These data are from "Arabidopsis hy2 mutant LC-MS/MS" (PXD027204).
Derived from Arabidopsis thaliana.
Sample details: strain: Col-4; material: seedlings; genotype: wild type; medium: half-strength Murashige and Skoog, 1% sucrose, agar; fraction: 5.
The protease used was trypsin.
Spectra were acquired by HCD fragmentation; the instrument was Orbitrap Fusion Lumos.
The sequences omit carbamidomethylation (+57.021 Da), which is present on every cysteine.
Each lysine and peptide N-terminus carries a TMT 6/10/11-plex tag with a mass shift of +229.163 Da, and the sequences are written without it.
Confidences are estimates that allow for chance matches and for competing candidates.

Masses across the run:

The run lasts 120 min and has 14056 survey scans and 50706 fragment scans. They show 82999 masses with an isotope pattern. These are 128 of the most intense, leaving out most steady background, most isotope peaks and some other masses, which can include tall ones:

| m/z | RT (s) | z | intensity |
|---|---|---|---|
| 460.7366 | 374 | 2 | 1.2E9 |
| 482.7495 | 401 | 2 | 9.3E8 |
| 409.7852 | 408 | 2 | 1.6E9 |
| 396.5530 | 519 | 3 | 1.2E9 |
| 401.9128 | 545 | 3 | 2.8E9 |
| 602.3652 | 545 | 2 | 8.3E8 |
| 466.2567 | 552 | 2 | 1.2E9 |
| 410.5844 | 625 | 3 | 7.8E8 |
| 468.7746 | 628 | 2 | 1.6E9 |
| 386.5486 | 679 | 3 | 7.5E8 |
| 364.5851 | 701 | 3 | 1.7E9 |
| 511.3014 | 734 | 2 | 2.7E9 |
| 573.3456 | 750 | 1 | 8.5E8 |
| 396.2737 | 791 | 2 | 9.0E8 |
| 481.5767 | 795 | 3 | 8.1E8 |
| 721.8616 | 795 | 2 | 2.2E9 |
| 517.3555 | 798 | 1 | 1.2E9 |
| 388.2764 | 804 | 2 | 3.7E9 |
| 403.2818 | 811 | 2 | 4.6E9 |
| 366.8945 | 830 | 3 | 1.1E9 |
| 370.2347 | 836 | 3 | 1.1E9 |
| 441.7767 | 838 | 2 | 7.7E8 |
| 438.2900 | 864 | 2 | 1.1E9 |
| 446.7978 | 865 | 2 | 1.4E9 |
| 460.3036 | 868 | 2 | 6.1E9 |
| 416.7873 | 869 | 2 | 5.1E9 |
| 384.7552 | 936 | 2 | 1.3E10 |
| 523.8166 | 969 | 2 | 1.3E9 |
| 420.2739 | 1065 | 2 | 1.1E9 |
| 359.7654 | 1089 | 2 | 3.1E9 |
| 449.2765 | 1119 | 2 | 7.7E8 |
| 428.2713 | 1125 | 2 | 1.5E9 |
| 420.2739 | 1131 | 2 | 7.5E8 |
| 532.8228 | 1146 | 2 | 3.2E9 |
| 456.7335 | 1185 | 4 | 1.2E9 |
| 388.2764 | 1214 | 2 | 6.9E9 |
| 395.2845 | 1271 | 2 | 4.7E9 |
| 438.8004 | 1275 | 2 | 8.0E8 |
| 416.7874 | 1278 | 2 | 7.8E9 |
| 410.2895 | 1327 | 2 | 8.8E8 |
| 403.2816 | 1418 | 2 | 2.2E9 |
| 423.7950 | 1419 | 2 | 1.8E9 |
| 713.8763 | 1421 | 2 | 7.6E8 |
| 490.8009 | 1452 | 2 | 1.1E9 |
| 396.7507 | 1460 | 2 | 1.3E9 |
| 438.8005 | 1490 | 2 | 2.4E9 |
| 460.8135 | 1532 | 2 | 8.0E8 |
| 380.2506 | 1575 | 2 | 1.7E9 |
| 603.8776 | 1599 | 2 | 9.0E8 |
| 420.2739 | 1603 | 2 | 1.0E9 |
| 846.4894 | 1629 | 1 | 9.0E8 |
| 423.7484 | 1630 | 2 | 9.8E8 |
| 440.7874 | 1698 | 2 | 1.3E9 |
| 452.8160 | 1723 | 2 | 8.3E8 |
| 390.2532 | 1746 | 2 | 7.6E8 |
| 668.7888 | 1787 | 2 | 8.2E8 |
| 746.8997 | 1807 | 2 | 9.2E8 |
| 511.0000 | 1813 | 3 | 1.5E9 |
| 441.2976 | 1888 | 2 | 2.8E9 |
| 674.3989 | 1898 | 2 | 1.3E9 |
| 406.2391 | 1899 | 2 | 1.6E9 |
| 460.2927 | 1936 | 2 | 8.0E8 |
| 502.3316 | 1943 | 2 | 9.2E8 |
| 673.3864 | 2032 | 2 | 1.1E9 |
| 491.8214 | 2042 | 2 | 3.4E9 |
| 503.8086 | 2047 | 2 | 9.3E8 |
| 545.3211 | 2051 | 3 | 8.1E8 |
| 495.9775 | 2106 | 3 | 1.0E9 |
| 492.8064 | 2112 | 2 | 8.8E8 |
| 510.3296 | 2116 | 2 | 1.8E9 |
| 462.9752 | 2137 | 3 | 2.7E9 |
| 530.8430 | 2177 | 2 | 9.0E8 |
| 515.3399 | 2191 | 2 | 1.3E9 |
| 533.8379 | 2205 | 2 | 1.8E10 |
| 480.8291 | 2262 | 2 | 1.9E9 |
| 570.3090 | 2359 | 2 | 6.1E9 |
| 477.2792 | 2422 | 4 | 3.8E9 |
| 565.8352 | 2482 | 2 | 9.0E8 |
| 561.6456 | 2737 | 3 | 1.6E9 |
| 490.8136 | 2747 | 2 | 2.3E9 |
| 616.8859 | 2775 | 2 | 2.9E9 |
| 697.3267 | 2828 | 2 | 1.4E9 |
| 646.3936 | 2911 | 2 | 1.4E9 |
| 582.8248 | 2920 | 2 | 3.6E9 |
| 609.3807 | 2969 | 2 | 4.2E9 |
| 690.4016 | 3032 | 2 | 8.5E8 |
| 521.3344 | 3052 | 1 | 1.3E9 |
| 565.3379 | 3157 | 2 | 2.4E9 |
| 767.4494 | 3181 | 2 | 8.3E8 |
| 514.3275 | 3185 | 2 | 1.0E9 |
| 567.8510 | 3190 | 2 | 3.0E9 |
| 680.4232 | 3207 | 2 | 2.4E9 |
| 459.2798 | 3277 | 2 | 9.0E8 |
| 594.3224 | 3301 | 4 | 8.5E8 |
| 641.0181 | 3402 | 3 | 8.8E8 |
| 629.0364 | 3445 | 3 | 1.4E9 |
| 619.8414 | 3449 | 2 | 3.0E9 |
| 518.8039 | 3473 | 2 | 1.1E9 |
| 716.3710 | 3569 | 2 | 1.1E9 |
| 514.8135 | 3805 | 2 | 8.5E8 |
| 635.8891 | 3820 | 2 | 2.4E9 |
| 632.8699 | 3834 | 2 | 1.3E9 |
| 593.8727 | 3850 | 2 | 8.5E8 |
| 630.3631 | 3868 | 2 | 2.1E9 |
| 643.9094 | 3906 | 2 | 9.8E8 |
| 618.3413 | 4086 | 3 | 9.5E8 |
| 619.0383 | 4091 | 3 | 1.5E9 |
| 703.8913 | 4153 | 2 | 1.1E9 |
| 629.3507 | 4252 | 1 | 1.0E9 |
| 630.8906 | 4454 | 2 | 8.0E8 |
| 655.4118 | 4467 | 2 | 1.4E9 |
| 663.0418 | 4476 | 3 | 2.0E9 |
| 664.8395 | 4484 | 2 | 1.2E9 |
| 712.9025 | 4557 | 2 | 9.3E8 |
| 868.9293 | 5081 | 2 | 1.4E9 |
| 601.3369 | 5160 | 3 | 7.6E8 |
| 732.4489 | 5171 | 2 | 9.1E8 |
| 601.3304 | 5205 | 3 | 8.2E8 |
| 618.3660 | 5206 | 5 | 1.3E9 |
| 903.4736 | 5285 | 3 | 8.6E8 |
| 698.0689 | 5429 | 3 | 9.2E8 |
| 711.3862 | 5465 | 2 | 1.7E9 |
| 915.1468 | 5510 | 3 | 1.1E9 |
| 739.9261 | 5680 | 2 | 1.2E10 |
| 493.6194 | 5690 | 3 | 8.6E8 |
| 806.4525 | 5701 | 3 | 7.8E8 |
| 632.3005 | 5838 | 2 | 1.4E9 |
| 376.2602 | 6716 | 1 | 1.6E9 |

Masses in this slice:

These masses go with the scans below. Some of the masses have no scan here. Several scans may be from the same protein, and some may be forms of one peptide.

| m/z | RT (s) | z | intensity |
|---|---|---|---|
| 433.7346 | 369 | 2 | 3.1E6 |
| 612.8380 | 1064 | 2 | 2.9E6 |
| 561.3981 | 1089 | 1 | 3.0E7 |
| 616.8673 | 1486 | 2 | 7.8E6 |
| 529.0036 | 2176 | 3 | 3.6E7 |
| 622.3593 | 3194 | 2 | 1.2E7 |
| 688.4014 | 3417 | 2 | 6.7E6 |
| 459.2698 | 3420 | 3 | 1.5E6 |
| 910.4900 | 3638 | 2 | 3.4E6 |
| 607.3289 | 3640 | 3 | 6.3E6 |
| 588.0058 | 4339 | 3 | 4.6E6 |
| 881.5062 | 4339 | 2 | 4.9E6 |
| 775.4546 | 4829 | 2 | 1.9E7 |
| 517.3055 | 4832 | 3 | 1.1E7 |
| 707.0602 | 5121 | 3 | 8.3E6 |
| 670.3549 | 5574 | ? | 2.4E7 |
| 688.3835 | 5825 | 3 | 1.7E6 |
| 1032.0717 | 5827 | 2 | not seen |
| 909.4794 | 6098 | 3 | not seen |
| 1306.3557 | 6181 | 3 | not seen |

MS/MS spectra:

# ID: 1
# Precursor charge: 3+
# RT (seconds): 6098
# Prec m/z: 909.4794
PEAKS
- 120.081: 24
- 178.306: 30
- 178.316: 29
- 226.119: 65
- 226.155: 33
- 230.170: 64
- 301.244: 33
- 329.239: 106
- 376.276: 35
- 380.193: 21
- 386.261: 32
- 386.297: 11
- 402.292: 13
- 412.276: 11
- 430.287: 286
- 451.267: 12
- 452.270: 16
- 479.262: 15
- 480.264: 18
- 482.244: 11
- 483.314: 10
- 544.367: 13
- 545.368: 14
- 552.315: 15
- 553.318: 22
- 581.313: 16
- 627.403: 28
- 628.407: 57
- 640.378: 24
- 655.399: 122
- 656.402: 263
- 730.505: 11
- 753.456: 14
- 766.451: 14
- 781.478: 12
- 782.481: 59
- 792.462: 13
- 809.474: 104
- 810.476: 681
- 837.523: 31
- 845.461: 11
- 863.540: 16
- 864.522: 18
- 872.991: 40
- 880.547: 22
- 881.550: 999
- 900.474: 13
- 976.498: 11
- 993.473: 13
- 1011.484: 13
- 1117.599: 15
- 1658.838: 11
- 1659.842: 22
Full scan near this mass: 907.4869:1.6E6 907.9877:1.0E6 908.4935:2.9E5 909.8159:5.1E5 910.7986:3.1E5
Candidate peptides:
1. DLYESSSLLGSDLSSGFVPSIAPR | low
Interpreted peaks:
ion	m/z
Imm-F	120.08
cleaved tag	230.17
a2	430.29
y6	640.38
b7-H2O	993.47
b7	1011.48
y11	1117.60

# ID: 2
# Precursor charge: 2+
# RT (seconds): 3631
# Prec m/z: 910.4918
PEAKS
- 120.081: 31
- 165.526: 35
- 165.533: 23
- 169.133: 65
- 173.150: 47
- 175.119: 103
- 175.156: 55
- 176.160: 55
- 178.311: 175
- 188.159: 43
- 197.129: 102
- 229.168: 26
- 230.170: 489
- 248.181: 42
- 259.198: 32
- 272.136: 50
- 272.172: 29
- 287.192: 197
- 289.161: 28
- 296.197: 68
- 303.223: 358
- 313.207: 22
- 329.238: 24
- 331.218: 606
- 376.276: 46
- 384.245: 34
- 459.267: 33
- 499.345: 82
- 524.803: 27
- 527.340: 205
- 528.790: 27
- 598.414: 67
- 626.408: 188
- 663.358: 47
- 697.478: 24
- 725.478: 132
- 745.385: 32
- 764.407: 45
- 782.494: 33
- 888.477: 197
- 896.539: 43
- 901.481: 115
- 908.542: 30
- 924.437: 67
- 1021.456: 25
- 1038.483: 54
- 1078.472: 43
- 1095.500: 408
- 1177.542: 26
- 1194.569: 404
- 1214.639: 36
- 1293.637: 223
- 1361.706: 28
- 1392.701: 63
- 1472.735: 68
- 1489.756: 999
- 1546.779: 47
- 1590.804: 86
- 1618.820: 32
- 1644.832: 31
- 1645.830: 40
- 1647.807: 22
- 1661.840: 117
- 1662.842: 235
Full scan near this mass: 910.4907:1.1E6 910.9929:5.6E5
Candidate peptides:
1. TPVVVGNCTGFAVNR | very high
Interpreted peaks:
ion	m/z
Imm-F	120.08
int(PV-CO)	169.13
y1	175.12
int(PV)	197.13
cleaved tag	230.17
y2-NH3	272.14
y2	289.16
int(PVV)	296.20
a1	303.22
b1	331.22
y4	459.27
a3	499.35
b3	527.34
a4	598.41
b4	626.41
y6	663.36
a5	697.48
b5	725.48
y14²⁺	745.39
y7	764.41
b6	782.49
b7	896.54
parent-H2O²⁺	901.48
y8	924.44
y9-NH3	1021.46
y9	1038.48
y10-NH3	1078.47
y10	1095.50
y11-NH3	1177.54
y11	1194.57
b10	1214.64
y12	1293.64
b11	1361.71
y13	1392.70
y14-NH3	1472.74
y14	1489.76

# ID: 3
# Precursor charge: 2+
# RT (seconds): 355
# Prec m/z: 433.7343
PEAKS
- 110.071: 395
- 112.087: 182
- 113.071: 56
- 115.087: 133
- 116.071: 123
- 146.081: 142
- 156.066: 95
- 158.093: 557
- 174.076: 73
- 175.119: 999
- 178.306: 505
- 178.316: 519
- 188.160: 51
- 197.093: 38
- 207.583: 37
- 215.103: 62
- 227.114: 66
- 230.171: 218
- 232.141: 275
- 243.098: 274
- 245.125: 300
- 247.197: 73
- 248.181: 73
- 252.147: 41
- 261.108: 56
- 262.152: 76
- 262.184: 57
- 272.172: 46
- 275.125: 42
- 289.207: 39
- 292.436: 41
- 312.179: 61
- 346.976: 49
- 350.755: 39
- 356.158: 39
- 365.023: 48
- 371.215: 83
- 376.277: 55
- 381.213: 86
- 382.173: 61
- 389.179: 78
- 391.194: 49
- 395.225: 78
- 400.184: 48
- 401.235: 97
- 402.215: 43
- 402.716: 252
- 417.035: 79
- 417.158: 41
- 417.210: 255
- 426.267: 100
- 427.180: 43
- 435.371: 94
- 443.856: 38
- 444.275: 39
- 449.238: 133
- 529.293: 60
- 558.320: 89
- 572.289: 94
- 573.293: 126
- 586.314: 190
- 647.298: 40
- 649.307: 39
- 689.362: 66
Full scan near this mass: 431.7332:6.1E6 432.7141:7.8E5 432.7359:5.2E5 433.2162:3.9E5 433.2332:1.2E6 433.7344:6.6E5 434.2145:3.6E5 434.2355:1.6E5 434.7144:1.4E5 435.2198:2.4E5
Candidate peptides: no peptide assigned

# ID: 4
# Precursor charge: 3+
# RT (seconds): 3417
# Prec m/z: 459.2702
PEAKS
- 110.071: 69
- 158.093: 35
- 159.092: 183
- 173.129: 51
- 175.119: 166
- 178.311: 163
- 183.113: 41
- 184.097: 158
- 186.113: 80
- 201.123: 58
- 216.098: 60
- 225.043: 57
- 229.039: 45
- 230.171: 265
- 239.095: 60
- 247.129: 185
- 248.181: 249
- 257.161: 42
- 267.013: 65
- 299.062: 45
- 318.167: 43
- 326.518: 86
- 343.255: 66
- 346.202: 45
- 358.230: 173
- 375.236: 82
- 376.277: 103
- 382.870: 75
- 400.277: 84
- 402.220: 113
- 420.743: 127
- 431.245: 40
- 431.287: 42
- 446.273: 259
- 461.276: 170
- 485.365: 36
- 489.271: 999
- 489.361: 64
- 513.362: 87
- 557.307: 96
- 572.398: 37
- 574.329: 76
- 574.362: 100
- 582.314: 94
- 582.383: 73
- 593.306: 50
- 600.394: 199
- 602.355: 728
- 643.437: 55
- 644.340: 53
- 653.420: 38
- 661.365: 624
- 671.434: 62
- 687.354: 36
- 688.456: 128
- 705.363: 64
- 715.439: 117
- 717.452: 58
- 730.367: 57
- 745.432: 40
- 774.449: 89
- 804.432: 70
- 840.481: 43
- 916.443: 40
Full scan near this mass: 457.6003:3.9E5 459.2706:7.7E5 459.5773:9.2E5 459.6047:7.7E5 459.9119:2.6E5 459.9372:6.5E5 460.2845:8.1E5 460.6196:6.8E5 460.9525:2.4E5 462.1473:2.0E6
Candidate peptides:
1. AGMIISQATVR | very high
Interpreted peaks:
ion	m/z
y1-NH3	158.09
int(IS-CO)	173.13
y1	175.12
int(IS-H2O)	183.11
int(IS)	201.12
int(SQ)	216.10
cleaved tag	230.17
y2-NH3	257.16
b2	358.23
y3	375.24
y4	446.27
a3	461.28
b3	489.27
y5-NH3	557.31
y5	574.33
a4	574.36
b4	602.36
y6-NH3	644.34
y6	661.37
b5	715.44
y7	774.45

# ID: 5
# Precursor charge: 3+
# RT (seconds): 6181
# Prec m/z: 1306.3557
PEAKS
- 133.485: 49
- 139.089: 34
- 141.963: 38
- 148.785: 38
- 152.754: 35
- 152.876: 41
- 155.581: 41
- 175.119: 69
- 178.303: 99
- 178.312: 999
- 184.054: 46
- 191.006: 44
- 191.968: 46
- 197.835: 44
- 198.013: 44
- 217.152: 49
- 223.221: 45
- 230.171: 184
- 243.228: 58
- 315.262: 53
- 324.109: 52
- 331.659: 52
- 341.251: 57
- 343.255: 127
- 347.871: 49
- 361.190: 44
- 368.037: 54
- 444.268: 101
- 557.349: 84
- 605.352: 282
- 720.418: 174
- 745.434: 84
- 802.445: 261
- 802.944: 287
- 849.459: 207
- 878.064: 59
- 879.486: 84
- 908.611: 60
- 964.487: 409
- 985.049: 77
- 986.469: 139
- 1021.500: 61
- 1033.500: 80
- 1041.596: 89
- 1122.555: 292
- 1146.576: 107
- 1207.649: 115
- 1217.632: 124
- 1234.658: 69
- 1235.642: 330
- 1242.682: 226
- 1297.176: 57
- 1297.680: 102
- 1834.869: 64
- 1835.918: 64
Candidate peptides: unassigned

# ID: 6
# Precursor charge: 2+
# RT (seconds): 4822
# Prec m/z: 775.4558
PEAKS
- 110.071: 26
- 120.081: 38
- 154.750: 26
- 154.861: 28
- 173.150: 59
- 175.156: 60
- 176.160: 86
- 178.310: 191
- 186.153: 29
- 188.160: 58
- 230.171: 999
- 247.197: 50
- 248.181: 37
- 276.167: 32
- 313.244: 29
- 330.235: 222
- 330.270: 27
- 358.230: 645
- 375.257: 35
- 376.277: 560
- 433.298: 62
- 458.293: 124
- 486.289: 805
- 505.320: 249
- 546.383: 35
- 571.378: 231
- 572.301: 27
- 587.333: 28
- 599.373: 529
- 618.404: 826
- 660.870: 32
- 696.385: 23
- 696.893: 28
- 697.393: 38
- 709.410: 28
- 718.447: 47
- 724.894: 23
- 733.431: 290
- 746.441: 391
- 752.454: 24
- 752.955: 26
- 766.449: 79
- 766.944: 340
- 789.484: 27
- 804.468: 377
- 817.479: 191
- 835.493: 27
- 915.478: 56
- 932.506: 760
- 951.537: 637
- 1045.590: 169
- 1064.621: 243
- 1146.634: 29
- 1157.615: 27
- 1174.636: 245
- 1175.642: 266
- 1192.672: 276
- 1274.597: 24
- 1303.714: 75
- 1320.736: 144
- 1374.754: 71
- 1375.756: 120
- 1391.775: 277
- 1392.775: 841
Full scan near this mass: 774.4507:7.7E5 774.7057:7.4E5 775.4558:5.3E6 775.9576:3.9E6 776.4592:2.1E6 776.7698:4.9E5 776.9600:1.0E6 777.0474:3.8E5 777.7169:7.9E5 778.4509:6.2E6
Candidate peptides:
1. QQIFADLEK | very high
Interpreted peaks:
ion	m/z
Imm-F	120.08
cleaved tag	230.17
a1	330.24
b1	358.23
y1	376.28
a2	458.29
b2	486.29
y2	505.32
a3	571.38
b3	599.37
y3	618.40
a4	718.45
y4	733.43
b4	746.44
parent-H2O²⁺	766.45
parent-NH3²⁺	766.94
a5	789.48
y5	804.47
b5	817.48
b6-NH3	915.48
b6	932.51
y6	951.54
b7	1045.59
y7	1064.62
a8	1146.63
b8-NH3	1157.62
b8	1174.64
b8 isotope	1175.64
y8	1192.67

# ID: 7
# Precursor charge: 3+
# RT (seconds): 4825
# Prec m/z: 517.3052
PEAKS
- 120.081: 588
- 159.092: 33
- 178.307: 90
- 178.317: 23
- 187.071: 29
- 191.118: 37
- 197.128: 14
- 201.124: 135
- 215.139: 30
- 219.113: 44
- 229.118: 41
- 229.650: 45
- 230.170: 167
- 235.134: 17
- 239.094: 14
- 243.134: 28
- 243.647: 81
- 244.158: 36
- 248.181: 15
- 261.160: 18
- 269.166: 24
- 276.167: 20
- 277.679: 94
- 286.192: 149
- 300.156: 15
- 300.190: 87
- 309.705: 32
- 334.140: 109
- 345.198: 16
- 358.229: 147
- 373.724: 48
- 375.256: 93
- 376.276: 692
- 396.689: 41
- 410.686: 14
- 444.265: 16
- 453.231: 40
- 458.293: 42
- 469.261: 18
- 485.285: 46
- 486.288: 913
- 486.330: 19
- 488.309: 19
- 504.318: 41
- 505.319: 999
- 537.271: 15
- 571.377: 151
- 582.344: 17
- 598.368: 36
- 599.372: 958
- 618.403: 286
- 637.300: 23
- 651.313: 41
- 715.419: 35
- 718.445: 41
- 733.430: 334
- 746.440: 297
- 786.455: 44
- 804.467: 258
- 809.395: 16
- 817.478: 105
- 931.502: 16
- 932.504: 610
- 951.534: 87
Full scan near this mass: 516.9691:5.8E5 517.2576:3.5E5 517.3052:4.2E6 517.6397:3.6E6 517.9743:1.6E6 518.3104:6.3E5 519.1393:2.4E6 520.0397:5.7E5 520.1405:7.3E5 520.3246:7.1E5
The same neutral mass as scan 6, in a different charge state and at about the same time. Recurring here: that scan's b5, b6, y1, y2, y3, y4, y5 and y6.
Candidate peptides:
1. QQIFADLEK | very high
Interpreted peaks:
ion	m/z
Imm-F	120.08
int(AD)	187.07
int(FA-CO)	191.12
int(DL-CO)	201.12
int(LE-CO)	215.14
int(FA)	219.11
int(DL)	229.12
cleaved tag	230.17
int(LE)	243.13
y2-H2O²⁺	244.16
int(IF)	261.16
int(ADL)	300.16
y3²⁺	309.71
int(FAD)	334.14
b1	358.23
y1	376.28
a2	458.29
b2-NH3	469.26
b2	486.29
y2	505.32
a3	571.38
b3-NH3	582.34
b3	599.37
y3	618.40
y4-H2O	715.42
a4	718.45
y4	733.43
b4	746.44
y5-H2O	786.46
y5	804.47
b5	817.48
b6	932.50
y6	951.53

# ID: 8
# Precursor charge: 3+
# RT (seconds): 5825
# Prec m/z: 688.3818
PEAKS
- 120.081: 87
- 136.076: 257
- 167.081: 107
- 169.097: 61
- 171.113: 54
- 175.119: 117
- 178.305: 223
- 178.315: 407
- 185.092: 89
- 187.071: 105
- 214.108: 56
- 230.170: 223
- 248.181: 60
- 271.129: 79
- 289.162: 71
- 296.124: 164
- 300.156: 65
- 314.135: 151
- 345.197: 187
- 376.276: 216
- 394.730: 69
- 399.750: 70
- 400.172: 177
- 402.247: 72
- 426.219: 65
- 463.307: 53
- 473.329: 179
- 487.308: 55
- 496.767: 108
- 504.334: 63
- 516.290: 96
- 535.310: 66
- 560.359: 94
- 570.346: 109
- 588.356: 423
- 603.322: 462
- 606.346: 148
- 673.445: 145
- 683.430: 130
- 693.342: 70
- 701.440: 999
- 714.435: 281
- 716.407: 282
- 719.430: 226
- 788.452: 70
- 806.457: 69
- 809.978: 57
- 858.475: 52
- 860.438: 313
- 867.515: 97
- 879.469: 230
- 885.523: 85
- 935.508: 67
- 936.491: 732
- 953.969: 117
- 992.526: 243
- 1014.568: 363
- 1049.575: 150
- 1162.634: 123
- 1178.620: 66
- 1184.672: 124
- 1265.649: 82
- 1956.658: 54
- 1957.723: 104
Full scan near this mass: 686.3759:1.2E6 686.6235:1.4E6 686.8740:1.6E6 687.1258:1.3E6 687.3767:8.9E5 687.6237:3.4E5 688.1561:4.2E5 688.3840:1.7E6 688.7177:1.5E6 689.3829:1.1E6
Candidate peptides:
1. LSGTLPSELGYLSNLNR | very high
Interpreted peaks:
ion	m/z
Imm-Y	136.08
int(PS-H2O)	167.08
int(LG)	171.11
y1	175.12
int(PS)	185.09
cleaved tag	230.17
y2	289.16
int(PSE-H2O)	296.12
int(ELG)	300.16
int(PSE)	314.14
y3	402.25
b3	487.31
y4	516.29
a4	560.36
b4-H2O	570.35
b4	588.36
y5	603.32
a5	673.45
b5-H2O	683.43
b5	701.44
y6	716.41
b7-H2O	867.52
y7	879.47
b7	885.52
y8	936.49
b8	1014.57
y9	1049.58
y10	1178.62
b10	1184.67
y11	1265.65

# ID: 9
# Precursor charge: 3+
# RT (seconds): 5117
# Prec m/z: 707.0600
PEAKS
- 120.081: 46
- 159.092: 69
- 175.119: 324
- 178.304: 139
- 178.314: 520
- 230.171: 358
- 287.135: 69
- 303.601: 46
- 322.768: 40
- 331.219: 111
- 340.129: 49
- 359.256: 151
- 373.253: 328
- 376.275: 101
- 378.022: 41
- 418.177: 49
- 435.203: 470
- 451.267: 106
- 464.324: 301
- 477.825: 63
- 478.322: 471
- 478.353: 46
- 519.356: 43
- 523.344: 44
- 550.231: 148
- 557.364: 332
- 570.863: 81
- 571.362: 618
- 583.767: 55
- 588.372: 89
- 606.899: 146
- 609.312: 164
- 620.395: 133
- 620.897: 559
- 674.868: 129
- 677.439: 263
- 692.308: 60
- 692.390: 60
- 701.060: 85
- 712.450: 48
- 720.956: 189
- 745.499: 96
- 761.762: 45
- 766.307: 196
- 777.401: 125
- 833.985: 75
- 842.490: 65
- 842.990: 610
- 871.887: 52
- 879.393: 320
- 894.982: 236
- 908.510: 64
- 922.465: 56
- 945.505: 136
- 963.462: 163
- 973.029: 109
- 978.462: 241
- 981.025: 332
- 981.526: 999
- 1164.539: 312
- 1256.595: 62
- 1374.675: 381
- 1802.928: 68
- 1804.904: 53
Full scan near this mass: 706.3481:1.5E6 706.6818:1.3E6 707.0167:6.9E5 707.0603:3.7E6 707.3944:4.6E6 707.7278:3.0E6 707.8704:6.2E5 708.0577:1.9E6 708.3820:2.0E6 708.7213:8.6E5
Candidate peptides:
1. TGKPIWVISEDMER | very high
Interpreted peaks:
ion	m/z
Imm-W	159.09
y1	175.12
cleaved tag	230.17
y2-NH3	287.14
b1	331.22
b3²⁺	373.25
y3-NH3	418.18
y3	435.20
b5²⁺	478.32
y4	550.23
b6²⁺	571.36
b7²⁺	620.90
b8²⁺	677.44
parent-H2O³⁺	701.06
b9²⁺	720.96
b3	745.50
y6	766.31
b11-H2O²⁺	833.99
b11²⁺	842.99
y7	879.39
y13²⁺	894.98
b12²⁺	908.51
b13²⁺	973.03
y8	978.46
y9	1164.54
y11	1374.68

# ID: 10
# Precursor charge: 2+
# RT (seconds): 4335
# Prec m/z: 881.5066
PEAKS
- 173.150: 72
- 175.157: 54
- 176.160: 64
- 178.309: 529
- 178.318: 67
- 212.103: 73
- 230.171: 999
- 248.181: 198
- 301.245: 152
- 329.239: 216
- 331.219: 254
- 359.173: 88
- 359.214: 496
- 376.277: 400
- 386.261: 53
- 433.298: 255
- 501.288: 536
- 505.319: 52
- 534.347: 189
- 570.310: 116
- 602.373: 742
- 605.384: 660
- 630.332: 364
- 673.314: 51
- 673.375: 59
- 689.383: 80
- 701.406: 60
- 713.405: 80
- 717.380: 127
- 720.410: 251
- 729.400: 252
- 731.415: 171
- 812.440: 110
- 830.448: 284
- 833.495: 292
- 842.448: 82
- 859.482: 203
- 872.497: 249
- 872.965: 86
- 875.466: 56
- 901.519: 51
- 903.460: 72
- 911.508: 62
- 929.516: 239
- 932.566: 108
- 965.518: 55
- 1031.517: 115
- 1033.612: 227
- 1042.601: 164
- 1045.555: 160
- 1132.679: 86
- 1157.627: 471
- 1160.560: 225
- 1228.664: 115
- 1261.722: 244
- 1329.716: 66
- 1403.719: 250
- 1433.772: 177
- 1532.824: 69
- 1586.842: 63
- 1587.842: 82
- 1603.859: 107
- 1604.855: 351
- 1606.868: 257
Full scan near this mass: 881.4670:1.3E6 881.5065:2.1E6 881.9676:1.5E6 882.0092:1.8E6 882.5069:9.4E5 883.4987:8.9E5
Candidate peptides:
1. VGDEVTVLDATGK | very high
Interpreted peaks:
ion	m/z
cleaved tag	230.17
a1	301.25
b1	329.24
y1	376.28
b2	386.26
y2	433.30
b3	501.29
y3	534.35
y4	605.38
b4	630.33
a5	701.41
y5	720.41
b5	729.40
b6-H2O	812.44
b6	830.45
y6	833.50
parent-H2O²⁺	872.50
a7	901.52
b7-H2O	911.51
b7	929.52
y7	932.57
y8	1033.61
b8	1042.60
y9	1132.68
b9	1157.63
b10	1228.66
y10	1261.72
b11	1329.72
y12	1433.77
Looks chimeric with: EPNFWQEPEK, 2+, precursor 881.47. Ions: y2 505.32, b3 570.31, y3 602.37, b4 717.38, y4 731.42, b5 903.46, b6 1031.52, y6 1045.56, b7 1160.56, y9 1403.72

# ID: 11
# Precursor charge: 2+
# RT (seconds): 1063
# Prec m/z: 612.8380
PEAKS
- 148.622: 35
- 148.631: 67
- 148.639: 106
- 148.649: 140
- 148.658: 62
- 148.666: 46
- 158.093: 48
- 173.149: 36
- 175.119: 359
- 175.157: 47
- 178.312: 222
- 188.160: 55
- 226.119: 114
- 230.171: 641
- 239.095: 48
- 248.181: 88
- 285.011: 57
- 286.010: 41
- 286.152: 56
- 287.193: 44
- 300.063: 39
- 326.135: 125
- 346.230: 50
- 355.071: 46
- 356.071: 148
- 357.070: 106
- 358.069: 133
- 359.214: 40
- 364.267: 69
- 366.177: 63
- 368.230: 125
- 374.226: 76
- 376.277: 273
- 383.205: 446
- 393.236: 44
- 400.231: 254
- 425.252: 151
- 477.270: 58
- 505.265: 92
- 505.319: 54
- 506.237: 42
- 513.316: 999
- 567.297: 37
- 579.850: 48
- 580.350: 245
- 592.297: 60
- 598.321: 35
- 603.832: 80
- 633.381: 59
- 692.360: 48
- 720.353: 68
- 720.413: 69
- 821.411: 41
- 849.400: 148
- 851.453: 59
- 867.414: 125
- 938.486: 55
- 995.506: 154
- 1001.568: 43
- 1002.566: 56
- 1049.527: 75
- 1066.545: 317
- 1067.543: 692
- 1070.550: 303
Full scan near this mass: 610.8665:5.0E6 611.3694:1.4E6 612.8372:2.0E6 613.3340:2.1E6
Candidate peptides:
1. GSMSQEK | high
Interpreted peaks:
ion	m/z
cleaved tag	230.17
b1	287.19
a2	346.23
b2	374.23
y1	376.28
a3	477.27
b3	505.27
y2	505.32
b4	592.30
parent-H2O²⁺	603.83
y3	633.38
a5	692.36
b5	720.35
y4	720.41
a6	821.41
b6	849.40
y5	851.45
y6	938.49

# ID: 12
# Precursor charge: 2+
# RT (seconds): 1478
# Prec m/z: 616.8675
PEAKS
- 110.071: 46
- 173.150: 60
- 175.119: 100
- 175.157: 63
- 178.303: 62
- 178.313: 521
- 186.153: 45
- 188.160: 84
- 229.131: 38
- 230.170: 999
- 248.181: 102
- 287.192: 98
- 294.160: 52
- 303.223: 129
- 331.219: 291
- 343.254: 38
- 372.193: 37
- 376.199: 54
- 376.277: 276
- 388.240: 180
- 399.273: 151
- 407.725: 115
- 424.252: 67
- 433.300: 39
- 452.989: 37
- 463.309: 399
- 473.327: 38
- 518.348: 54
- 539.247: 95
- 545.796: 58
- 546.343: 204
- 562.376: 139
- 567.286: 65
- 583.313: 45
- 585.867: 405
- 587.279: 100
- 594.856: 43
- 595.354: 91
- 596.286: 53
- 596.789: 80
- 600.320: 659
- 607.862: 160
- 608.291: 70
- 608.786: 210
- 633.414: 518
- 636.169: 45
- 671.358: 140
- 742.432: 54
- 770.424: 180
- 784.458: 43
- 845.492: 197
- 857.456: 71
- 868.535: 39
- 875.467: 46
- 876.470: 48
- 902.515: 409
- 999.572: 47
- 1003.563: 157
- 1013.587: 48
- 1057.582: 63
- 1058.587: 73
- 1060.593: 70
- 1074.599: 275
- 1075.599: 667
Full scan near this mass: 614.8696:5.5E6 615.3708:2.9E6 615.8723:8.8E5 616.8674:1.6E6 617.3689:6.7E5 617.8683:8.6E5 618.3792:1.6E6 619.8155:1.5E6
Candidate peptides:
1. TGPDAVSK | very high
Interpreted peaks:
ion	m/z
cleaved tag	230.17
a1	303.22
b1	331.22
y1	376.28
b2	388.24
y2	463.31
y3	562.38
b4	600.32
parent-H2O²⁺	607.86
y4	633.41
b5	671.36
a6	742.43
b6	770.42
y6	845.49
b7	857.46
y7	902.52

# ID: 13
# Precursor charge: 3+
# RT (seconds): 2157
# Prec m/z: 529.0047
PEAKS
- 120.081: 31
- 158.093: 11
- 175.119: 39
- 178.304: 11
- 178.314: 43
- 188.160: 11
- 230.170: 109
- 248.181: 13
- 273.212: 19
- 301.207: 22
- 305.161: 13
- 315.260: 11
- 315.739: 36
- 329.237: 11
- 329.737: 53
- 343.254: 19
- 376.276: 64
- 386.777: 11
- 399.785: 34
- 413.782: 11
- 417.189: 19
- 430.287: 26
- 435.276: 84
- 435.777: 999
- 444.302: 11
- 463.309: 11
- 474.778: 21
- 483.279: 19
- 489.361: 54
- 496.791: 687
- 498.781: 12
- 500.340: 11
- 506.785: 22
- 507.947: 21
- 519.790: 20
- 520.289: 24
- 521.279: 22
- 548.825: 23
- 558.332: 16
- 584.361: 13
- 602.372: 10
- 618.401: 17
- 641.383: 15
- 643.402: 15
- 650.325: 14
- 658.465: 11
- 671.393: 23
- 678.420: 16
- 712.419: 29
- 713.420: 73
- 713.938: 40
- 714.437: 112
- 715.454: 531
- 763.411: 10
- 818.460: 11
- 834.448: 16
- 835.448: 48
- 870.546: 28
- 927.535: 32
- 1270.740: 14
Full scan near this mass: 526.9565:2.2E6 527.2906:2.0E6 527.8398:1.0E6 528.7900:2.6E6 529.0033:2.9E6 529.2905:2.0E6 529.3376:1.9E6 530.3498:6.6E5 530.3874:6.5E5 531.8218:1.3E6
Candidate peptides:
1. AKPDPELK | very high
Interpreted peaks:
ion	m/z
cleaved tag	230.17
a1	273.21
b1	301.21
b2²⁺	329.74
y1	376.28
b4²⁺	435.78
y2	489.36
b6²⁺	548.83
y3	618.40
b2	658.47
y4	715.45
b4	870.55
y6	927.54

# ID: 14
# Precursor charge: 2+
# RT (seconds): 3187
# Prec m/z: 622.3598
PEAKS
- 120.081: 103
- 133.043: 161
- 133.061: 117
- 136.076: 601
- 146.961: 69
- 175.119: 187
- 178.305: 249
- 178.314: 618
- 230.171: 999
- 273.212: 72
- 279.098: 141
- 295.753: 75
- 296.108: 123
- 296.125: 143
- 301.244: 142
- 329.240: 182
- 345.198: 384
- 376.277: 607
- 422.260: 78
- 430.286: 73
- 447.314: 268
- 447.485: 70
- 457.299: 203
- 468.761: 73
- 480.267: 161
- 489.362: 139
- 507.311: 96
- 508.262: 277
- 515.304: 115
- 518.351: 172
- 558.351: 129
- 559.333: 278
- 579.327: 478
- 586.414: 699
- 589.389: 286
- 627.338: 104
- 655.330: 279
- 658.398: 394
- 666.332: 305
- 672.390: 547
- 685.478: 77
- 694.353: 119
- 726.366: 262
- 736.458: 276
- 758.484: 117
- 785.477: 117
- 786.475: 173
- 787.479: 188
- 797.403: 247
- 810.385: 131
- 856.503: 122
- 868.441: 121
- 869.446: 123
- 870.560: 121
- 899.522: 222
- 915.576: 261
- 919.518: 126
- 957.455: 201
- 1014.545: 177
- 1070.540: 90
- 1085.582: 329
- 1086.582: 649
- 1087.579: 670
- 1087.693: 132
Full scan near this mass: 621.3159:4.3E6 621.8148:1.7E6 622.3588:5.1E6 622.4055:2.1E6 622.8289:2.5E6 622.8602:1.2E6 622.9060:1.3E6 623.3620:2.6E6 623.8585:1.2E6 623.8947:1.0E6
Candidate peptides:
1. DYFAAAK | very high
Interpreted peaks:
ion	m/z
Imm-F	120.08
Imm-Y	136.08
cleaved tag	230.17
b1	345.20
y1	376.28
y2-NH3	430.29
y2	447.31
a2	480.27
b2	508.26
y3	518.35
y4	589.39
a3	627.34
b3	655.33
b4	726.37
y5	736.46
b5	797.40
b6	868.44
b6 isotope	869.45
y6	899.52

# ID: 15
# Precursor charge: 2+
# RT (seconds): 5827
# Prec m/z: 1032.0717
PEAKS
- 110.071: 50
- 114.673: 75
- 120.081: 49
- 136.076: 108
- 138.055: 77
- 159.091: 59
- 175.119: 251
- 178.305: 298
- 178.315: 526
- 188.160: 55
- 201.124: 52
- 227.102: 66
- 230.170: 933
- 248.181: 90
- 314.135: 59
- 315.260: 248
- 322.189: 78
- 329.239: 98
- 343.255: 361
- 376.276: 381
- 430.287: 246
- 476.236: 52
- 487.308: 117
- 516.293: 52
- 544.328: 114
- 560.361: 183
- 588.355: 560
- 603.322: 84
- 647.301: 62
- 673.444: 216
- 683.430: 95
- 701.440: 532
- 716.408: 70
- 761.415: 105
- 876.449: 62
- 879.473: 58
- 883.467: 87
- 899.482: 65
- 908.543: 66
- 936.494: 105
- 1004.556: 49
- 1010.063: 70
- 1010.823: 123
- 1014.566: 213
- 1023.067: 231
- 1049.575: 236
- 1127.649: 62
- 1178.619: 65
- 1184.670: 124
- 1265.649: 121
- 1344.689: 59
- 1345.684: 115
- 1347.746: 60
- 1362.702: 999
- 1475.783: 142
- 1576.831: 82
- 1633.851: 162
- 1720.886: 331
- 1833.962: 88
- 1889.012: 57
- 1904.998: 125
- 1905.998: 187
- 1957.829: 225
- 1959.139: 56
The same neutral mass as scan 8, at another charge and at about the same time. The peaks in common include that scan's y4, y5, y6, y7, y8, y9, y10 and y11.
Candidate peptides:
1. LSGTLPSELGYLSNLNR | very high
Interpreted peaks:
ion	m/z
Imm-Y	136.08
y1	175.12
int(LS)	201.12
cleaved tag	230.17
int(PSE)	314.14
a1	315.26
b1	343.26
b2	430.29
b3	487.31
y4	516.29
a4	560.36
b4	588.36
y5	603.32
int(PSELGY)	647.30
a5	673.44
b5-H2O	683.43
b5	701.44
y6	716.41
y7	879.47
y8	936.49
b8	1014.57
parent-H2O²⁺	1023.07
y9	1049.58
b9	1127.65
y10	1178.62
b10	1184.67
y11	1265.65
y12-H2O	1344.69
y12-NH3	1345.68
b11	1347.75
y12	1362.70
y13	1475.78
y14	1576.83
y15	1633.85
y16	1720.89
b16	1889.01

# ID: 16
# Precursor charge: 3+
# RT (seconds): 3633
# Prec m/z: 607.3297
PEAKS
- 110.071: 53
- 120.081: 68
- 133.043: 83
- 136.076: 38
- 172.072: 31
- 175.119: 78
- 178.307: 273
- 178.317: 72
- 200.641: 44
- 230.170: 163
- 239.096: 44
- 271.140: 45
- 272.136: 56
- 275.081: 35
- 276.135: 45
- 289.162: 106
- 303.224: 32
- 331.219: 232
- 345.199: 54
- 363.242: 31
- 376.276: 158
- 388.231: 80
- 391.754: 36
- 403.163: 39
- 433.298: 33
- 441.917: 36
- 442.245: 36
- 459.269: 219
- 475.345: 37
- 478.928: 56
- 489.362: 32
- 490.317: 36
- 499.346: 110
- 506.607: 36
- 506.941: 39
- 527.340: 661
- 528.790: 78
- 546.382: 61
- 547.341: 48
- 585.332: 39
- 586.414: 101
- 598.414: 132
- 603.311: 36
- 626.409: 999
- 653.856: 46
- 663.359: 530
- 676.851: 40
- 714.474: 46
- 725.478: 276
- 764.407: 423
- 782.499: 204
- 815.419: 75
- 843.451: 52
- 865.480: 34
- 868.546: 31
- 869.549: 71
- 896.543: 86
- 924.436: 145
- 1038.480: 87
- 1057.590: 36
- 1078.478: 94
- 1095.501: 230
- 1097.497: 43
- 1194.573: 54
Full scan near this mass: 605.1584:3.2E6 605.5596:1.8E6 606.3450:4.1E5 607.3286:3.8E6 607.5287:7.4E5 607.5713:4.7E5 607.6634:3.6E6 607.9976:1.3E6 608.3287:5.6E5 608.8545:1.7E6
The same neutral mass as scan 2, in a different charge state and at about the same time. The peaks in common include scan 2's y2, y4, y6, y7, y8, y9, y10 and y11.
Candidate peptides:
1. TPVVVGNCTGFAVNR | very high
Interpreted peaks:
ion	m/z
Imm-F	120.08
Imm-C(cam)	133.04
int(GN)	172.07
y1	175.12
cleaved tag	230.17
int(VGN)	271.14
y2-NH3	272.14
int(NC)	275.08
int(GFA)	276.14
y2	289.16
a1	303.22
b1	331.22
y3	388.23
y4-NH3	442.25
y4	459.27
a3	499.35
b3	527.34
a4	598.41
b4	626.41
y6	663.36
b5	725.48
y7	764.41
b6	782.50
a7	868.55
b7	896.54
y8	924.44
y9	1038.48
y10-NH3	1078.48
y10	1095.50
y11	1194.57

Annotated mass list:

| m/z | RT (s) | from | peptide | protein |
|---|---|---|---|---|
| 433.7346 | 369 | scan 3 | unlabelled | - |
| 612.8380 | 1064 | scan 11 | GSMSQEK | MFP2 |
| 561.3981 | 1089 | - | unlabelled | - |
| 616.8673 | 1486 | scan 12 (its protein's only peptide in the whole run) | TGPDAVSK | ARASP (rests on one peptide) |
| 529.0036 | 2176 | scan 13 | AKPDPELK | MFP2 |
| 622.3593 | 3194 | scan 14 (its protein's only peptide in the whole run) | DYFAAAK | PES1 (rests on one peptide) |
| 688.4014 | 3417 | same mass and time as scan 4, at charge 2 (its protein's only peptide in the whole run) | AGMIISQATVR | CuAOgamma1 (or a close relative) (rests on one peptide) |
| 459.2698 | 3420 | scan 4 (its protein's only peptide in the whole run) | AGMIISQATVR | CuAOgamma1 (or a close relative) (rests on one peptide) |
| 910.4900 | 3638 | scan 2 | TPVVVGNCTGFAVNR | MFP2 |
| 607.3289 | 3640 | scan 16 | TPVVVGNCTGFAVNR | MFP2 |
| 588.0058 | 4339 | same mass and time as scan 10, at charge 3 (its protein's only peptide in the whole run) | VGDEVTVLDATGK | PYD2 (rests on one peptide) |
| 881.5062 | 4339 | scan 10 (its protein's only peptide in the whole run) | VGDEVTVLDATGK | PYD2 (rests on one peptide) |
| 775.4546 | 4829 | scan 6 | QQIFADLEK | MFP2 |
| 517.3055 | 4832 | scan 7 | QQIFADLEK | MFP2 |
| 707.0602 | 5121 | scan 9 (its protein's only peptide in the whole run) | TGKPIWVISEDMER | clpP1 (rests on one peptide) |
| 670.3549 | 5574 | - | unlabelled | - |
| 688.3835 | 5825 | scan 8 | LSGTLPSELGYLSNLNR | non-specific serine/threonine protein kinase (A0A5S9Y0M6) |
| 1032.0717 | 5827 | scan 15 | LSGTLPSELGYLSNLNR | non-specific serine/threonine protein kinase (A0A5S9Y0M6) |
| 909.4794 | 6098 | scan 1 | DLYESSSLLGSDLSSGFVPSIAPR (uncertain) | non-specific serine/threonine protein kinase (A0A5S9Y0M6), if the peptide is right |
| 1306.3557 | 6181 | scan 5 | unlabelled | - |

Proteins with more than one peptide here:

- Scans 2, 6, 7, 11, 13 and 16: 4 peptides of Peroxisomal fatty acid beta-oxidation multifunctional protein MFP2 (MFP2, Q9ZPI5). These scans cover residues 366-372, 407-415, 486-500 and 594-601 of its 725 residues.